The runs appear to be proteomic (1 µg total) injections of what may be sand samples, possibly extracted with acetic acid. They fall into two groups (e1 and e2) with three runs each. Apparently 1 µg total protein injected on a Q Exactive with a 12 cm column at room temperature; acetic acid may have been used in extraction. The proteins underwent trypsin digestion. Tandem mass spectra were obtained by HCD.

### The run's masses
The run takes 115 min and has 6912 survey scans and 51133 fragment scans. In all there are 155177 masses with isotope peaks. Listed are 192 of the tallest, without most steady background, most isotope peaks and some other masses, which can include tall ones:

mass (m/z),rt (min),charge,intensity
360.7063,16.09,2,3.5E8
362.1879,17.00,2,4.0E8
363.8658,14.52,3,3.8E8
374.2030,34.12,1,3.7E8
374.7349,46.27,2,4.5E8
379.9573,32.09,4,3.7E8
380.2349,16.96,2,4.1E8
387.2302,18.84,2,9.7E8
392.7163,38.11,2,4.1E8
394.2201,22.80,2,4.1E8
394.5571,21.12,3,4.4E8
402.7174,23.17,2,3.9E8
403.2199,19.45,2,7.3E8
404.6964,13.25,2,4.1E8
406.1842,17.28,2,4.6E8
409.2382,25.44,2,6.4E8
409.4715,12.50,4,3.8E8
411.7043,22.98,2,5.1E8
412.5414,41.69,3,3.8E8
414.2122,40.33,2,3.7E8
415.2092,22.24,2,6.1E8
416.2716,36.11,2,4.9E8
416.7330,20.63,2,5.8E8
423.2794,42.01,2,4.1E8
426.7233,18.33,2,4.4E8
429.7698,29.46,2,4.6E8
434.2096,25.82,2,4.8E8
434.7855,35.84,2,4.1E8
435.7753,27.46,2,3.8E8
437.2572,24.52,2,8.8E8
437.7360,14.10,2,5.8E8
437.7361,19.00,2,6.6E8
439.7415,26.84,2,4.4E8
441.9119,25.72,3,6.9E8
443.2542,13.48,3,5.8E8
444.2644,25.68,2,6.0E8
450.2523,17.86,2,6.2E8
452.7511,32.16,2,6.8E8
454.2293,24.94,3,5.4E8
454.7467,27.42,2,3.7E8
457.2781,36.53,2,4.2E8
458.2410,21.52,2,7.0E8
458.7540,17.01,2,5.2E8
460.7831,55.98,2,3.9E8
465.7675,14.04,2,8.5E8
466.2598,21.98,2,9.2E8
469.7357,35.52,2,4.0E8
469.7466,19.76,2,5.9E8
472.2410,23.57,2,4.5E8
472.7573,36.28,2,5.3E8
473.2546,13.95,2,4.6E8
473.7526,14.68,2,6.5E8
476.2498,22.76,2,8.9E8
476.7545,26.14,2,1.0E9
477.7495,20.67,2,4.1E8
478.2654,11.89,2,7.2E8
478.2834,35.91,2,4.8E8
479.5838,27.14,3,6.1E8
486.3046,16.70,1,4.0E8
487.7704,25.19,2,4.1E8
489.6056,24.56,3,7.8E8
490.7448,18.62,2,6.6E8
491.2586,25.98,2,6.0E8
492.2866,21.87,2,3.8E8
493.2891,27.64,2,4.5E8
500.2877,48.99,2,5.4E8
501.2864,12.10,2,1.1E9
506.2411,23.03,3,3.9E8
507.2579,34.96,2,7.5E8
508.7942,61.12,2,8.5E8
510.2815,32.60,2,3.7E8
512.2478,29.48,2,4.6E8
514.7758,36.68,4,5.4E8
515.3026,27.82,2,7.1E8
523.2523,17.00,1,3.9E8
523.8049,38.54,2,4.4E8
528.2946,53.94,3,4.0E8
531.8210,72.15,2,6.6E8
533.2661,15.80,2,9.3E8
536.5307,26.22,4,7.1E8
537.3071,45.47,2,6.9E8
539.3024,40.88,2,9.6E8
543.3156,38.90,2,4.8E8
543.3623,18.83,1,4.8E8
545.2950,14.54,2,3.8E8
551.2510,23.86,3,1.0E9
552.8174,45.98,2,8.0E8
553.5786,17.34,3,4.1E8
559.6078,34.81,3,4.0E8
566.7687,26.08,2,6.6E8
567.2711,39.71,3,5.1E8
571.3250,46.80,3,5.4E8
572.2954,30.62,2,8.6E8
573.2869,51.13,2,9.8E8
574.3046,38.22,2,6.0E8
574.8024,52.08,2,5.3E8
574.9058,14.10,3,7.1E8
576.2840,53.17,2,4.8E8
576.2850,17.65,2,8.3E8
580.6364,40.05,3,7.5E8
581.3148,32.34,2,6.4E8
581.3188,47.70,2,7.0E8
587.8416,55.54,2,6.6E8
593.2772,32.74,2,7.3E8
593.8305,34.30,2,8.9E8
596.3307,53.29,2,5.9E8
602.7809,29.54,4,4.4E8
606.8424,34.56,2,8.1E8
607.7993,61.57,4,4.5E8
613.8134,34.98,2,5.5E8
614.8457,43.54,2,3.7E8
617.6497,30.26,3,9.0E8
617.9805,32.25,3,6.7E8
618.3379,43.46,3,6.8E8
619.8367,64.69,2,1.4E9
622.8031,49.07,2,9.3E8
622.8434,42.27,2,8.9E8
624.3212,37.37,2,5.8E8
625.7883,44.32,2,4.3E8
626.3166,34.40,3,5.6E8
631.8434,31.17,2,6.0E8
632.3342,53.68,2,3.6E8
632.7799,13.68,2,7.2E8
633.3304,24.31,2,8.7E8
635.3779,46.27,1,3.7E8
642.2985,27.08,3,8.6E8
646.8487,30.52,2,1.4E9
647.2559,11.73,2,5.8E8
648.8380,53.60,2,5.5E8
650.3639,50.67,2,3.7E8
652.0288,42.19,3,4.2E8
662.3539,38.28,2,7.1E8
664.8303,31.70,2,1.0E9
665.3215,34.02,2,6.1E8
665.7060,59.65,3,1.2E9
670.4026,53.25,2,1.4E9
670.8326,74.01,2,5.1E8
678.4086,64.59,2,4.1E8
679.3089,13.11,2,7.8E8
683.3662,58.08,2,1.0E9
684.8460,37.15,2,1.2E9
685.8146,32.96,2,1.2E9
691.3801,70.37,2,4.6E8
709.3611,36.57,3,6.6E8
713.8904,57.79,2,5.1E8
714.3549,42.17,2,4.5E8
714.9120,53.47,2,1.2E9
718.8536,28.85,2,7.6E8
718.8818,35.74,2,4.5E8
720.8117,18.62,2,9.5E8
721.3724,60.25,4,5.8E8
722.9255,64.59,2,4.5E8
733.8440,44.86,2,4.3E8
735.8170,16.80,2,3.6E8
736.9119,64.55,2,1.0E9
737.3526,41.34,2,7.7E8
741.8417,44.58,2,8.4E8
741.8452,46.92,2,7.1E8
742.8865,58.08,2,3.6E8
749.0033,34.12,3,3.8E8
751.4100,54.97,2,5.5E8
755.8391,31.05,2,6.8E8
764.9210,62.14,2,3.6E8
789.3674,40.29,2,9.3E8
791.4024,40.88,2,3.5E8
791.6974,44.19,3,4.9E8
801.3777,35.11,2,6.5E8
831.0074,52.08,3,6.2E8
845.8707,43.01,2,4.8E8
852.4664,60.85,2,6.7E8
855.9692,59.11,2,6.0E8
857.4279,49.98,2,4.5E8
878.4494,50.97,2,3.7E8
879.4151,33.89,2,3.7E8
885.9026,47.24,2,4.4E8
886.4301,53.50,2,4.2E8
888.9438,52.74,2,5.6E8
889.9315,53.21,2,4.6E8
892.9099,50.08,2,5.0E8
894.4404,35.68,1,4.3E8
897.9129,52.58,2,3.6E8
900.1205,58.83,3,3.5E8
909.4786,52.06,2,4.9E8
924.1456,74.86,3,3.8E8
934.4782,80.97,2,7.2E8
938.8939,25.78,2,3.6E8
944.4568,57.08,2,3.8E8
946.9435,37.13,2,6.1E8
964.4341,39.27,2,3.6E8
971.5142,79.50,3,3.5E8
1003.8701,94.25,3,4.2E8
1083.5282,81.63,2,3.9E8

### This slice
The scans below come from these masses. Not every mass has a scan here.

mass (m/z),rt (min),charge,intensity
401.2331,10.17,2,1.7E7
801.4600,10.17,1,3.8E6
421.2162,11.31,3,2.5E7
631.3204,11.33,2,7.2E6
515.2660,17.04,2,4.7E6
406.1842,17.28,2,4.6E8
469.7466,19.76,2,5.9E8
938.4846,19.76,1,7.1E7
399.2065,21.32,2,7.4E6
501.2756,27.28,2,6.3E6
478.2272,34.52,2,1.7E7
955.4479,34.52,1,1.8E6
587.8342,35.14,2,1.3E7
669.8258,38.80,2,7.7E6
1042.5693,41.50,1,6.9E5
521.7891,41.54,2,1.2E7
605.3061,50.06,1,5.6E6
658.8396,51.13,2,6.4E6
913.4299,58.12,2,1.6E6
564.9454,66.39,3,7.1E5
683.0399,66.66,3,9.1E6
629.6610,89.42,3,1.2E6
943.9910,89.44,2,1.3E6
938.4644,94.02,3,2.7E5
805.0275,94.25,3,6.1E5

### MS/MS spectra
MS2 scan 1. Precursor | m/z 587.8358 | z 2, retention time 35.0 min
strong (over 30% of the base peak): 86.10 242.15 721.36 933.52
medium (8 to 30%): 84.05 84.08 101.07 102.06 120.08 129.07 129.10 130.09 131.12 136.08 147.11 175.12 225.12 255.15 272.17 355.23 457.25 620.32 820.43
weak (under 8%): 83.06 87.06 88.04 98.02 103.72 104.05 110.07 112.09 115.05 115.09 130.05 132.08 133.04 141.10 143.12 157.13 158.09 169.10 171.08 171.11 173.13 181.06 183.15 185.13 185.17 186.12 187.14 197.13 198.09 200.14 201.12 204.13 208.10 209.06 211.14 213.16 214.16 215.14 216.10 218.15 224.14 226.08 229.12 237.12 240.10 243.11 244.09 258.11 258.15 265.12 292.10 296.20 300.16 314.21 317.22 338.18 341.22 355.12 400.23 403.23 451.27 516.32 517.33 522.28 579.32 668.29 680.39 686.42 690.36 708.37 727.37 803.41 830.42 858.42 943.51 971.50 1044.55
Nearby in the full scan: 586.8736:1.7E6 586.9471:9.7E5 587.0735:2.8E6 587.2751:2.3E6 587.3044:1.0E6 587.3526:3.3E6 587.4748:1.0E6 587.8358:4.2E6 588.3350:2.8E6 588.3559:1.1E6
Assignment: LQLVTYGQPR, 0.99
Matched peaks: 175.12 [y1], 272.17 [y2], 400.23 [y3], 457.25 [y4], 620.32 [y5], 721.36 [y6], 820.43 [y7], 933.52 [y8], 242.15 [b2], 355.23 [b3], 158.09 [y1-NH3], 255.15 [y2-NH3], 803.41 [y7-NH3], 1044.55 [y9-NH3], 522.28 [y9-H2O 2+], 224.14 [b2-H2O], 225.12 [b2-NH3], 214.16 [a2], 579.32 [parent-NH3 2+], 173.13 [internal-VT-CO], 185.17 [internal-LV-CO], 201.12 [internal-VT], 213.16 [internal-LV], 237.12 [internal-TY-CO], 265.12 [internal-TY], 296.20 [internal-LVT-H2O], 314.21 [internal-LVT], 341.22 [internal-QLV], 84.05 [imm(Q-NH3)], 86.10 [imm(L/I)], 101.07 [imm(Q)], 112.09 [imm(R-NH3)], 136.08 [imm(Y)]

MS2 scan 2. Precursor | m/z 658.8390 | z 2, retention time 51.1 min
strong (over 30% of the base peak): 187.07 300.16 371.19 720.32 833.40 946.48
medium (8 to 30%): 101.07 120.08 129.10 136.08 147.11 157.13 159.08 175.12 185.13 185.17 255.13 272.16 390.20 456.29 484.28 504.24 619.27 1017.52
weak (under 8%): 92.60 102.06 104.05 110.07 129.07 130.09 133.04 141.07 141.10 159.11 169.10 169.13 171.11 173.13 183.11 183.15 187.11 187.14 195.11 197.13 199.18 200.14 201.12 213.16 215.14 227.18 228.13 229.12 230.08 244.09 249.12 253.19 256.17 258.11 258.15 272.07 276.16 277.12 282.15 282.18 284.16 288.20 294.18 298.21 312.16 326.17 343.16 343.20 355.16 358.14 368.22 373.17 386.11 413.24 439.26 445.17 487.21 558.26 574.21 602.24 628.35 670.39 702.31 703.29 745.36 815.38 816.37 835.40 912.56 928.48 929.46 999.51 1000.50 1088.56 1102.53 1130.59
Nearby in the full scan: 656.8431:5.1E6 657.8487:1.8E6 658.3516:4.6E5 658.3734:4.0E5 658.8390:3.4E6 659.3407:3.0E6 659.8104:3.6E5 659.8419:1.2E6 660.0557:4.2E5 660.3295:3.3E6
Assignment: DALALLTDNNEK, 0.99
Matched peaks: 147.11 [y1], 276.16 [y2], 390.20 [y3], 504.24 [y4], 619.27 [y5], 720.32 [y6], 833.40 [y7], 946.48 [y8], 1017.52 [y9], 187.07 [b2], 300.16 [b3], 371.19 [b4], 484.28 [b5], 129.10 [y1-H2O], 130.09 [y1-NH3], 258.15 [y2-H2O], 373.17 [y3-NH3], 487.21 [y4-NH3], 602.24 [y5-NH3], 702.31 [y6-H2O], 703.29 [y6-NH3], 816.37 [y7-NH3], 928.48 [y8-H2O], 929.46 [y8-NH3], 999.51 [y9-H2O], 1000.50 [y9-NH3], 282.15 [b3-H2O], 159.08 [a2], 272.16 [a3], 343.20 [a4], 157.13 [internal-AL-CO], 185.13 [internal-AL], 187.14 [internal-LT-CO], 197.13 [internal-LT-H2O], 199.18 [internal-LL-CO], 215.14 [internal-LT], 227.18 [internal-LL], 230.08 [internal-DN], 244.09 [internal-NE], 256.17 [internal-ALA], 298.21 [internal-LAL], 358.14 [internal-NNE], 445.17 [internal-TDNN], 102.06 [imm(E)]

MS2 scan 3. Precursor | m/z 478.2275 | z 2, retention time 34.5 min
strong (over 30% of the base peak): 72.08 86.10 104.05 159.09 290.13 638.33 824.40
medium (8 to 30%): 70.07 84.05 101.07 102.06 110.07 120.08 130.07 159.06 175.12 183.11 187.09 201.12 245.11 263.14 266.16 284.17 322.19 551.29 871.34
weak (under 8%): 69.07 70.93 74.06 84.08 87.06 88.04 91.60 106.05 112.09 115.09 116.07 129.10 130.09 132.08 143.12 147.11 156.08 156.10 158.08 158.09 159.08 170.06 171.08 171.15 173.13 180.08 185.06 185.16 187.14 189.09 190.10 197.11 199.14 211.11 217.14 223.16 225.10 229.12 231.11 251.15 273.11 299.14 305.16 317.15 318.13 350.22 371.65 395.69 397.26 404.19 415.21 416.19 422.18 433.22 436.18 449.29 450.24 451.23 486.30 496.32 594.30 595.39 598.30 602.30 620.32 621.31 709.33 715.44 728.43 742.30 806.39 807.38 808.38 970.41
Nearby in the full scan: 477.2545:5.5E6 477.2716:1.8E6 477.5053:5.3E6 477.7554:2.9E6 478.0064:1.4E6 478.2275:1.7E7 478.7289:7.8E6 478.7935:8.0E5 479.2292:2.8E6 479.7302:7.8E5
Assignment: MWSTQFR, 0.99
Matched peaks: 175.12 [y1], 322.19 [y2], 450.24 [y3], 551.29 [y4], 638.33 [y5], 824.40 [y6], 318.13 [b2], 158.09 [y1-NH3], 305.16 [y2-NH3], 433.22 [y3-NH3], 620.32 [y5-H2O], 806.39 [y6-H2O], 807.38 [y6-NH3], 404.19 [y6-NH3 2+], 290.13 [a2], 299.14 [internal-STQ-H2O], 317.15 [internal-STQ], 74.06 [imm(T)], 84.05 [imm(Q-NH3)], 101.07 [imm(Q)], 104.05 [imm(M)], 112.09 [imm(R-NH3)], 120.08 [imm(F)], 159.09 [imm(W)]

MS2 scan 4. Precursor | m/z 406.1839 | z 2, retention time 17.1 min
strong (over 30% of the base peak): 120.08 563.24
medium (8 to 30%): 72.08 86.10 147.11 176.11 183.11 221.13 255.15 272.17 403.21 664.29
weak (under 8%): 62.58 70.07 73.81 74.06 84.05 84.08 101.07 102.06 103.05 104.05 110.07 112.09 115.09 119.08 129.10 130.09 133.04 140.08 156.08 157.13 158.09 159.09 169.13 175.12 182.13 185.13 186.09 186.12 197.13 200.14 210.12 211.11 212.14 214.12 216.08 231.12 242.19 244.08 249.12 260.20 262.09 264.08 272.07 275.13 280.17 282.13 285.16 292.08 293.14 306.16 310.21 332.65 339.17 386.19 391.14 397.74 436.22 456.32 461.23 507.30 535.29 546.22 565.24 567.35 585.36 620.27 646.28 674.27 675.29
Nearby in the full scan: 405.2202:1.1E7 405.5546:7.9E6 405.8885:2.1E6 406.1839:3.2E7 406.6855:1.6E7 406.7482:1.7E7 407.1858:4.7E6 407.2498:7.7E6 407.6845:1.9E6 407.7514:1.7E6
Assignment: unidentified

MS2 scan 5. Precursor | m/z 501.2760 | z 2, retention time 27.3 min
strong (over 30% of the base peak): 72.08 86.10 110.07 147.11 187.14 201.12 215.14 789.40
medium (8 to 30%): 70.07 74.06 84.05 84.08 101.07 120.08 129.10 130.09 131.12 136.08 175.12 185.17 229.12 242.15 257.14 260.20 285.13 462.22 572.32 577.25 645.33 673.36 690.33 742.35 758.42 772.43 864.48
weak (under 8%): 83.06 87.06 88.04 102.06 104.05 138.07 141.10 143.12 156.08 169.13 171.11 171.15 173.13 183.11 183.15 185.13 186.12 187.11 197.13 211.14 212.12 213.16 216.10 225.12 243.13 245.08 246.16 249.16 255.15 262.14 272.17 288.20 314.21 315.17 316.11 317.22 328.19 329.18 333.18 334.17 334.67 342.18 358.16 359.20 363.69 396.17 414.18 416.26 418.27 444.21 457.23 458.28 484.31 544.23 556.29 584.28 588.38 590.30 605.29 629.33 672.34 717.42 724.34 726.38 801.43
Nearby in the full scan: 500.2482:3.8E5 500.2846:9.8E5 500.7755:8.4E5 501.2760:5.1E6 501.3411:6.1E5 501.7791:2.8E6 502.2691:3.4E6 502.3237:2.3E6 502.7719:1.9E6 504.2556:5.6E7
Assignment: HFEGLTGIK, 0.99
Matched peaks: 147.11 [y1], 260.20 [y2], 317.22 [y3], 418.27 [y4], 588.38 [y6], 717.42 [y7], 864.48 [y8], 285.13 [b2], 414.18 [b3], 584.28 [b5], 742.35 [b7], 129.10 [y1-H2O], 130.09 [y1-NH3], 201.12 [y4-NH3 2+], 396.17 [b3-H2O], 334.17 [b6-H2O 2+], 724.34 [b7-H2O], 257.14 [a2], 556.29 [a5], 329.18 [internal-GLTG], 74.06 [imm(T)], 84.05 [imm(E-H2O)], 84.08 [imm(K-NH3)], 86.10 [imm(L/I)], 102.06 [imm(E)], 110.07 [imm(H)], 120.08 [imm(F)]
Likely interfering peptide: TLVLDEADK/2 at m/z 502.27, with 215.14 [b2], 262.14 [y2], 314.21 [b3], 333.18 [y3], 462.22 [y4], 577.25 [y5], 690.33 [y6], 789.40 [y7]

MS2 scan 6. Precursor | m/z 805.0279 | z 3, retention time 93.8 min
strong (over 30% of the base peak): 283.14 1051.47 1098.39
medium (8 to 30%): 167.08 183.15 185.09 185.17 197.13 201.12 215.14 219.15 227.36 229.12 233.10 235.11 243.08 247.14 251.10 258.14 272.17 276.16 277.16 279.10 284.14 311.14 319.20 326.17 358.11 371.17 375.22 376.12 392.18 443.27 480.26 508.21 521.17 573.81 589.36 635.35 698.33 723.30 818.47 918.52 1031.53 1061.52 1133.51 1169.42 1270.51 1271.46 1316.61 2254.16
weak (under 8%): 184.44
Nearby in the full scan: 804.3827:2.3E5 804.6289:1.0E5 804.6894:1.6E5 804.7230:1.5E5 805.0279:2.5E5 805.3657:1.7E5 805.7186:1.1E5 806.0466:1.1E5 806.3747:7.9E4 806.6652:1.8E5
Assignment: no confident match

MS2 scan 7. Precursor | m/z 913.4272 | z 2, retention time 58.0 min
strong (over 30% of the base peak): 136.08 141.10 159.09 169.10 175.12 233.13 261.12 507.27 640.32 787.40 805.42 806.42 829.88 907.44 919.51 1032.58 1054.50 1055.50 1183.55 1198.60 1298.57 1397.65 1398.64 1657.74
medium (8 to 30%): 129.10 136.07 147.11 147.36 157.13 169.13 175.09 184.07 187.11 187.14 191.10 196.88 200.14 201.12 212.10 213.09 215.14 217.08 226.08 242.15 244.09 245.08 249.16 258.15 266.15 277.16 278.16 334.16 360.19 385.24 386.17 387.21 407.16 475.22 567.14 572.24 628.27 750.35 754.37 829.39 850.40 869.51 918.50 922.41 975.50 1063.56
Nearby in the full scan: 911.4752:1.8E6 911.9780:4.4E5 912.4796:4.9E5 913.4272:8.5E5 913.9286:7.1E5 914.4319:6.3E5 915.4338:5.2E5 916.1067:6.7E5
Assignment: PAPYVDEFGEVDQGFR, 0.99
Matched peaks: 175.12 [y1], 507.27 [y4], 850.40 [y7], 907.44 [y8], 1054.50 [y9], 1183.55 [y10], 1298.57 [y11], 1397.65 [y12], 1657.74 [y14], 829.39 [y14 2+], 169.10 [b2], 266.15 [b3], 141.10 [a2], 360.19 [internal-PYV], 475.22 [internal-PYVD], 136.08 [imm(Y)]

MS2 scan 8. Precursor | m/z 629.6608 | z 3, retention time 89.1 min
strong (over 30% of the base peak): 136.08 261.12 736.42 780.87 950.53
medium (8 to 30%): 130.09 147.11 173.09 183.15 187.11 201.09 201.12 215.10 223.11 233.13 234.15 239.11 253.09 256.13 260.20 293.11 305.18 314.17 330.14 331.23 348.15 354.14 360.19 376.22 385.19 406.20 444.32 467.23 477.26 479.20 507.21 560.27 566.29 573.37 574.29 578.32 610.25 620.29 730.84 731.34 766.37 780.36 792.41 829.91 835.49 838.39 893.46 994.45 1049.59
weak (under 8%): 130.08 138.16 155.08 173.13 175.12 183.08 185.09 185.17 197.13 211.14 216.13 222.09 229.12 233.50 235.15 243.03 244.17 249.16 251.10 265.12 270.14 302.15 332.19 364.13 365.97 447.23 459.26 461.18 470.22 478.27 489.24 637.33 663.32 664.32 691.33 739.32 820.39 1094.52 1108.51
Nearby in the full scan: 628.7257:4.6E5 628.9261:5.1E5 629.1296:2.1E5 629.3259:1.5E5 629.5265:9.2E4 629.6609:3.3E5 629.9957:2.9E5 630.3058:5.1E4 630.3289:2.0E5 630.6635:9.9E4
Assignment: EAFMPYVVDVYELAIK, 0.99
Matched peaks: 147.11 [y1], 260.20 [y2], 331.23 [y3], 444.32 [y4], 573.37 [y5], 736.42 [y6], 835.49 [y7], 950.53 [y8], 1049.59 [y9], 201.09 [b2], 348.15 [b3], 479.20 [b4], 739.32 [b6], 838.39 [b7], 130.09 [y1-NH3], 183.08 [b2-H2O], 330.14 [b3-H2O], 461.18 [b4-H2O], 173.09 [a2], 314.17 [internal-VVD], 360.19 [internal-PYV], 406.20 [internal-YEL], 459.26 [internal-PYVV], 507.21 [internal-DVYE], 574.29 [internal-PYVVD], 136.08 [imm(Y)]

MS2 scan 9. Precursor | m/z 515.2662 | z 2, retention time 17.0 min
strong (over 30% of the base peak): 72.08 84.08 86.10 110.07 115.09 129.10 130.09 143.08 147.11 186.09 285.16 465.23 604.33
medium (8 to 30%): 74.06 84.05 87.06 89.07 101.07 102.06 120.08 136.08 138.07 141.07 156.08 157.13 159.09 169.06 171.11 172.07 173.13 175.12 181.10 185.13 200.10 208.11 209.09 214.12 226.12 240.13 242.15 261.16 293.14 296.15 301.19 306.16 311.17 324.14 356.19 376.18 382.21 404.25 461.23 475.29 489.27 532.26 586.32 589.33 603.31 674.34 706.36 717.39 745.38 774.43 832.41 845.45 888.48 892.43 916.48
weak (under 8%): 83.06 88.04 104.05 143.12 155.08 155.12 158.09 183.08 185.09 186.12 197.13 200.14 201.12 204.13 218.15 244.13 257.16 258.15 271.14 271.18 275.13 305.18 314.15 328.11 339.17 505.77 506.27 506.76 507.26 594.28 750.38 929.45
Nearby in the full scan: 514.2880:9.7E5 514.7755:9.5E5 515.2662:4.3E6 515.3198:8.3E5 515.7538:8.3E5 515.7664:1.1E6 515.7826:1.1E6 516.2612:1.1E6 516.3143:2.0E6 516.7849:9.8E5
Assignment: ANVAAAAPAHH, 0.99
Matched peaks: 156.08 [y1], 293.14 [y2], 461.23 [y4], 532.26 [y5], 603.31 [y6], 674.34 [y7], 745.38 [y8], 186.09 [b2], 285.16 [b3], 356.19 [b4], 138.07 [y1-H2O], 275.13 [y2-H2O], 169.06 [b2-NH3], 339.17 [b4-NH3], 158.09 [a2], 257.16 [a3], 214.12 [internal-AAA], 240.13 [internal-AAP], 242.15 [internal-VAA], 306.16 [internal-PAH], 311.17 [internal-AAAP], 72.08 [imm(V)], 87.06 [imm(N)], 110.07 [imm(H)]

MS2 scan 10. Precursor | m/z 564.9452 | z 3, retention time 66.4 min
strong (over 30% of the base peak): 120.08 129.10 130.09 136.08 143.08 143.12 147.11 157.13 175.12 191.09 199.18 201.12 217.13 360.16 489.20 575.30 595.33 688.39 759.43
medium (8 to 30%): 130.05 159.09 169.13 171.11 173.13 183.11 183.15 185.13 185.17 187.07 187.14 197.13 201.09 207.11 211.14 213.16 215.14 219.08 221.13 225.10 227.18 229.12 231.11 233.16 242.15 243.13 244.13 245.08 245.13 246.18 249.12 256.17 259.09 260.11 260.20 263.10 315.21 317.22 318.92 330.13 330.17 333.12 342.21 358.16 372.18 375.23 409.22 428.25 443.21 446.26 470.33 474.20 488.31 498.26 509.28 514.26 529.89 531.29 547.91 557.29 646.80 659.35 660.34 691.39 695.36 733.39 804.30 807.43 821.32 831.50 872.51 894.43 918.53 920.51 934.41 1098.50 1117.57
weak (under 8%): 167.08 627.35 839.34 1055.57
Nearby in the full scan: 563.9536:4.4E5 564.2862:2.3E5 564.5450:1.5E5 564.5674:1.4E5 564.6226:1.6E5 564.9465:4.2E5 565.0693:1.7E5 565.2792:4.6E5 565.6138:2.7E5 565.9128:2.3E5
Assignment: SMNPFDEIALEEAVK, 0.99
Matched peaks: 147.11 [y1], 246.18 [y2], 317.22 [y3], 446.26 [y4], 575.30 [y5], 688.39 [y6], 759.43 [y7], 872.51 [y8], 219.08 [b2], 333.12 [b3], 821.32 [b7], 934.41 [b8], 129.10 [y1-H2O], 130.09 [y1-NH3], 428.25 [y4-H2O], 557.29 [y5-H2O], 191.09 [a2], 330.13 [internal-EEA], 358.16 [internal-DEI], 360.16 [internal-PFD], 372.18 [internal-LEE], 443.21 [internal-ALEE], 474.20 [internal-NPFD], 489.20 [internal-PFDE], 120.08 [imm(F)]

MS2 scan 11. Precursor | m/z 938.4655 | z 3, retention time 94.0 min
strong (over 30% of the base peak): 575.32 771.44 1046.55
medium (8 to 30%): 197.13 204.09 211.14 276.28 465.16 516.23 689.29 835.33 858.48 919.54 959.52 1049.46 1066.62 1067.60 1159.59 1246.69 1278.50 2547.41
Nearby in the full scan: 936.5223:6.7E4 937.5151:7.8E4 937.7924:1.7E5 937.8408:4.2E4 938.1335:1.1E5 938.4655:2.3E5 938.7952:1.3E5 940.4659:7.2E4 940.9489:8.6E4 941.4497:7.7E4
Assignment: FSDDPSWTLC[+57.0215]SVVASLSTSPVPLSMK at M+2, 0.90
Matched peaks: 575.32 [y5], 771.44 [y7], 858.48 [y8], 959.52 [y9], 1046.55 [y10], 1246.69 [y12], 465.16 [b4], 835.33 [b7], 1049.46 [b9], 1278.50 [b11-H2O], 197.13 [internal-PV], 211.14 [internal-PL]

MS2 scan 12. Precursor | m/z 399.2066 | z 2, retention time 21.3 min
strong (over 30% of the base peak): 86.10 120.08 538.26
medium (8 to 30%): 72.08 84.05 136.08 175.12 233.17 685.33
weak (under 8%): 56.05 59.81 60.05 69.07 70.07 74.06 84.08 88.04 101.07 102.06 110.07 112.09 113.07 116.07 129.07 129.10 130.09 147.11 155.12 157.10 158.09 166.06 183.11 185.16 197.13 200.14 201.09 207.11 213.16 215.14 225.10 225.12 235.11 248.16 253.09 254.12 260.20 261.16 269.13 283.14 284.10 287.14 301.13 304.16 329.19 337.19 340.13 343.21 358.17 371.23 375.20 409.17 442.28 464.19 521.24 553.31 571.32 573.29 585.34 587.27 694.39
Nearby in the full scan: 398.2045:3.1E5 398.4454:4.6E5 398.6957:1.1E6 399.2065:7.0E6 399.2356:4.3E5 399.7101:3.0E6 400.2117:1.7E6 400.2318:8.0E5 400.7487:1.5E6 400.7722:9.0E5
Assignment: not identified

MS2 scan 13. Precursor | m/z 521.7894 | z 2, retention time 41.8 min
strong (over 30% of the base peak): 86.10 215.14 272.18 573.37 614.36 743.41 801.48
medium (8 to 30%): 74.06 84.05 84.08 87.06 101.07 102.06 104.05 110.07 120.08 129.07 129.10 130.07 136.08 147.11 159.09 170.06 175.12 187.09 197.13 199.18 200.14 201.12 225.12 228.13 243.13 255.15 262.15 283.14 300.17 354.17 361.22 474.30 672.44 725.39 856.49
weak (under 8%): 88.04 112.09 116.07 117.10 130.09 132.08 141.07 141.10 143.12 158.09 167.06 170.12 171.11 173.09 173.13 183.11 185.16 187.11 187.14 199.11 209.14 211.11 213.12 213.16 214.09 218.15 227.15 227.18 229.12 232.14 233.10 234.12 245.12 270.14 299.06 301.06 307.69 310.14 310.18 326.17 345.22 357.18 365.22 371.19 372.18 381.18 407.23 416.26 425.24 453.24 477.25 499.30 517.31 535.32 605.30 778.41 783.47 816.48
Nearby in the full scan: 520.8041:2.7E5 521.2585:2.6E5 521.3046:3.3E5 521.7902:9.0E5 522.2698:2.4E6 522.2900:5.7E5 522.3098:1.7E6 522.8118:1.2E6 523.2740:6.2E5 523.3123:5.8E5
Assignment: WIEPTALGR, 0.99
Matched peaks: 175.12 [y1], 232.14 [y2], 345.22 [y3], 416.26 [y4], 517.31 [y5], 614.36 [y6], 307.69 [y6 2+], 743.41 [y7], 856.49 [y8], 300.17 [b2], 158.09 [y1-NH3], 499.30 [y5-H2O], 725.39 [y7-H2O], 272.18 [a2], 270.14 [internal-PTA], 74.06 [imm(T)], 84.05 [imm(E-H2O)], 86.10 [imm(L/I)], 102.06 [imm(E)], 112.09 [imm(R-NH3)], 159.09 [imm(W)]

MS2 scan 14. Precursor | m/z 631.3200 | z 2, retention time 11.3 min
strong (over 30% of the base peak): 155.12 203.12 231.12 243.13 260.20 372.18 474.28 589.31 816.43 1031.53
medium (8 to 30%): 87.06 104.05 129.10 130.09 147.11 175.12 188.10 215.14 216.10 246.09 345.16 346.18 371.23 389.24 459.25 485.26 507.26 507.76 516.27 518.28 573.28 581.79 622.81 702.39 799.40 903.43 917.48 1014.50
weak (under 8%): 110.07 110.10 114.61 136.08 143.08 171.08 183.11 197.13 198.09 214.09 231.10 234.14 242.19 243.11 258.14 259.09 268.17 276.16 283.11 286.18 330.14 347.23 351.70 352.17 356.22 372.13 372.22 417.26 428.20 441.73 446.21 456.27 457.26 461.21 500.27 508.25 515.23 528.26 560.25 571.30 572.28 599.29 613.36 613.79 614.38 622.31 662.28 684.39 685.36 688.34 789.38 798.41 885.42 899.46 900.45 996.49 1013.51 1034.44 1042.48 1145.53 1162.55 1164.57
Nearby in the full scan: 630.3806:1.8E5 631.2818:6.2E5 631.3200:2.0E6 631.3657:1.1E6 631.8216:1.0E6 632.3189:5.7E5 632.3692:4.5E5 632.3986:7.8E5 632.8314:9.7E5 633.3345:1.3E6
Assignment: VMNTNIDGNRK, 0.99
Matched peaks: 147.11 [y1], 417.26 [y3], 474.28 [y4], 589.31 [y5], 702.39 [y6], 351.70 [y6 2+], 816.43 [y7], 917.48 [y8], 459.25 [y8 2+], 1031.53 [y9], 516.27 [y9 2+], 1162.55 [y10], 581.79 [y10 2+], 231.12 [b2], 345.16 [b3], 446.21 [b4], 560.25 [b5], 129.10 [y1-H2O], 130.09 [y1-NH3], 571.30 [y5-H2O], 572.28 [y5-NH3], 684.39 [y6-H2O], 685.36 [y6-NH3], 799.40 [y7-NH3], 900.45 [y8-NH3], 1013.51 [y9-H2O], 1014.50 [y9-NH3], 507.26 [y9-H2O 2+], 507.76 [y9-NH3 2+], 1145.53 [y10-NH3], 573.28 [y10-NH3 2+], 428.20 [b4-H2O], 203.12 [a2], 622.31 [parent-H2O 2+], 622.81 [parent-NH3 2+], 188.10 [internal-NT-CO], 198.09 [internal-NT-H2O], 216.10 [internal-NT], 246.09 [internal-MN], 330.14 [internal-NTN], 87.06 [imm(N)], 104.05 [imm(M)]

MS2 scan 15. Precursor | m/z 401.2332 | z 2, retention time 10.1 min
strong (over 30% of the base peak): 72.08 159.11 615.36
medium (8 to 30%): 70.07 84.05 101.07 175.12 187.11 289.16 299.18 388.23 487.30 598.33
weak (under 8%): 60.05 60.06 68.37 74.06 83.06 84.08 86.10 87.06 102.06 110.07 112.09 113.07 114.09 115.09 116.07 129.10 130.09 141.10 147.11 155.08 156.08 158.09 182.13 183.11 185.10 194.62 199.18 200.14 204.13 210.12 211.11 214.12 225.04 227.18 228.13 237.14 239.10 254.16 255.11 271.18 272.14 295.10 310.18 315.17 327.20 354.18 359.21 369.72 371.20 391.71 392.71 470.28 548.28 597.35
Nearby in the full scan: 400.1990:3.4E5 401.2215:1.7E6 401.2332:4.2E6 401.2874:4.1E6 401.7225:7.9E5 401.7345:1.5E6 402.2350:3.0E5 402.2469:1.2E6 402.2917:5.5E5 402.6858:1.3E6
Assignment: SVQVVNR, 0.99
Matched peaks: 175.12 [y1], 289.16 [y2], 388.23 [y3], 487.30 [y4], 615.36 [y5], 187.11 [b2], 315.17 [b3], 158.09 [y1-NH3], 272.14 [y2-NH3], 371.20 [y3-NH3], 470.28 [y4-NH3], 598.33 [y5-NH3], 60.05 [a1], 159.11 [a2], 200.14 [internal-VQ-CO], 214.12 [internal-VN], 228.13 [internal-VQ], 327.20 [internal-VQV], 72.08 [imm(V)], 84.05 [imm(Q-NH3)], 87.06 [imm(N)], 101.07 [imm(Q)], 112.09 [imm(R-NH3)]

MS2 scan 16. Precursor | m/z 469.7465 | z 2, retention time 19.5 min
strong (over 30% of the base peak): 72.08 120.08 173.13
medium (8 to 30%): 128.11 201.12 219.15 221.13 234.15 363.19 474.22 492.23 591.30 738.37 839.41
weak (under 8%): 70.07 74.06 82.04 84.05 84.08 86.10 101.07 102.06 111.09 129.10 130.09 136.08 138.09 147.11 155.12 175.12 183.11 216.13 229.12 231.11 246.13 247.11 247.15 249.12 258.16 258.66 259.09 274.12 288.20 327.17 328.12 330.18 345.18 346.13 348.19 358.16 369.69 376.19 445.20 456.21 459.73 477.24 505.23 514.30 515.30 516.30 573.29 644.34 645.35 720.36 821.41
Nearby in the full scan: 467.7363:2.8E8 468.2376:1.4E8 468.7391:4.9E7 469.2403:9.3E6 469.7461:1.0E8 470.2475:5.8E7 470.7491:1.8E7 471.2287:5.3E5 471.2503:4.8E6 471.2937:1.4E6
Assignment: VTFVEESK, 0.99
Matched peaks: 147.11 [y1], 234.15 [y2], 363.19 [y3], 492.23 [y4], 591.30 [y5], 738.37 [y6], 369.69 [y6 2+], 839.41 [y7], 201.12 [b2], 348.19 [b3], 129.10 [y1-H2O], 130.09 [y1-NH3], 216.13 [y2-H2O], 345.18 [y3-H2O], 474.22 [y4-H2O], 573.29 [y5-H2O], 720.36 [y6-H2O], 821.41 [y7-H2O], 183.11 [b2-H2O], 330.18 [b3-H2O], 173.13 [a2], 219.15 [internal-FV-CO], 221.13 [internal-TF-CO], 229.12 [internal-VE], 231.11 [internal-TF-H2O], 247.15 [internal-FV], 249.12 [internal-TF], 259.09 [internal-EE], 328.12 [internal-EES-H2O], 346.13 [internal-EES], 358.16 [internal-VEE], 376.19 [internal-FVE], 477.24 [internal-TFVE], 505.23 [internal-FVEE], 72.08 [imm(V)], 74.06 [imm(T)], 84.05 [imm(E-H2O)], 84.08 [imm(K-NH3)], 102.06 [imm(E)], 120.08 [imm(F)]

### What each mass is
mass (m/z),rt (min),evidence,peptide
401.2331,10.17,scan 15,SVQVVNR
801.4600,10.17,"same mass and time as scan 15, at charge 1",SVQVVNR
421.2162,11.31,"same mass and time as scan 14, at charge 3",VMNTNIDGNRK
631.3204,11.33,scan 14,VMNTNIDGNRK
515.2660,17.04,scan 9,ANVAAAAPAHH
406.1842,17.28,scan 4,unknown
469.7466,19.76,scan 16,VTFVEESK
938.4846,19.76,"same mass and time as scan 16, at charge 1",VTFVEESK
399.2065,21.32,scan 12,unknown
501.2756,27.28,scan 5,HFEGLTGIK
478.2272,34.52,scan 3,MWSTQFR
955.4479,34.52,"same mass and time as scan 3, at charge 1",MWSTQFR
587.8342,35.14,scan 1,LQLVTYGQPR
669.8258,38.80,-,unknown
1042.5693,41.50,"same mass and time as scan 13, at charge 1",WIEPTALGR
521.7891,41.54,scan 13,WIEPTALGR
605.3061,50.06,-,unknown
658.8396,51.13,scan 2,DALALLTDNNEK
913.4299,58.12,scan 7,PAPYVDEFGEVDQGFR
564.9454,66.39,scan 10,SMNPFDEIALEEAVK
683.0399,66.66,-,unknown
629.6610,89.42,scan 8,EAFMPYVVDVYELAIK
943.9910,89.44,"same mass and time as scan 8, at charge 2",EAFMPYVVDVYELAIK
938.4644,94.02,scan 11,FSDDPSWTLC[+57.0215]SVVASLSTSPVPLSMK at M+2
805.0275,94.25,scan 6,unknown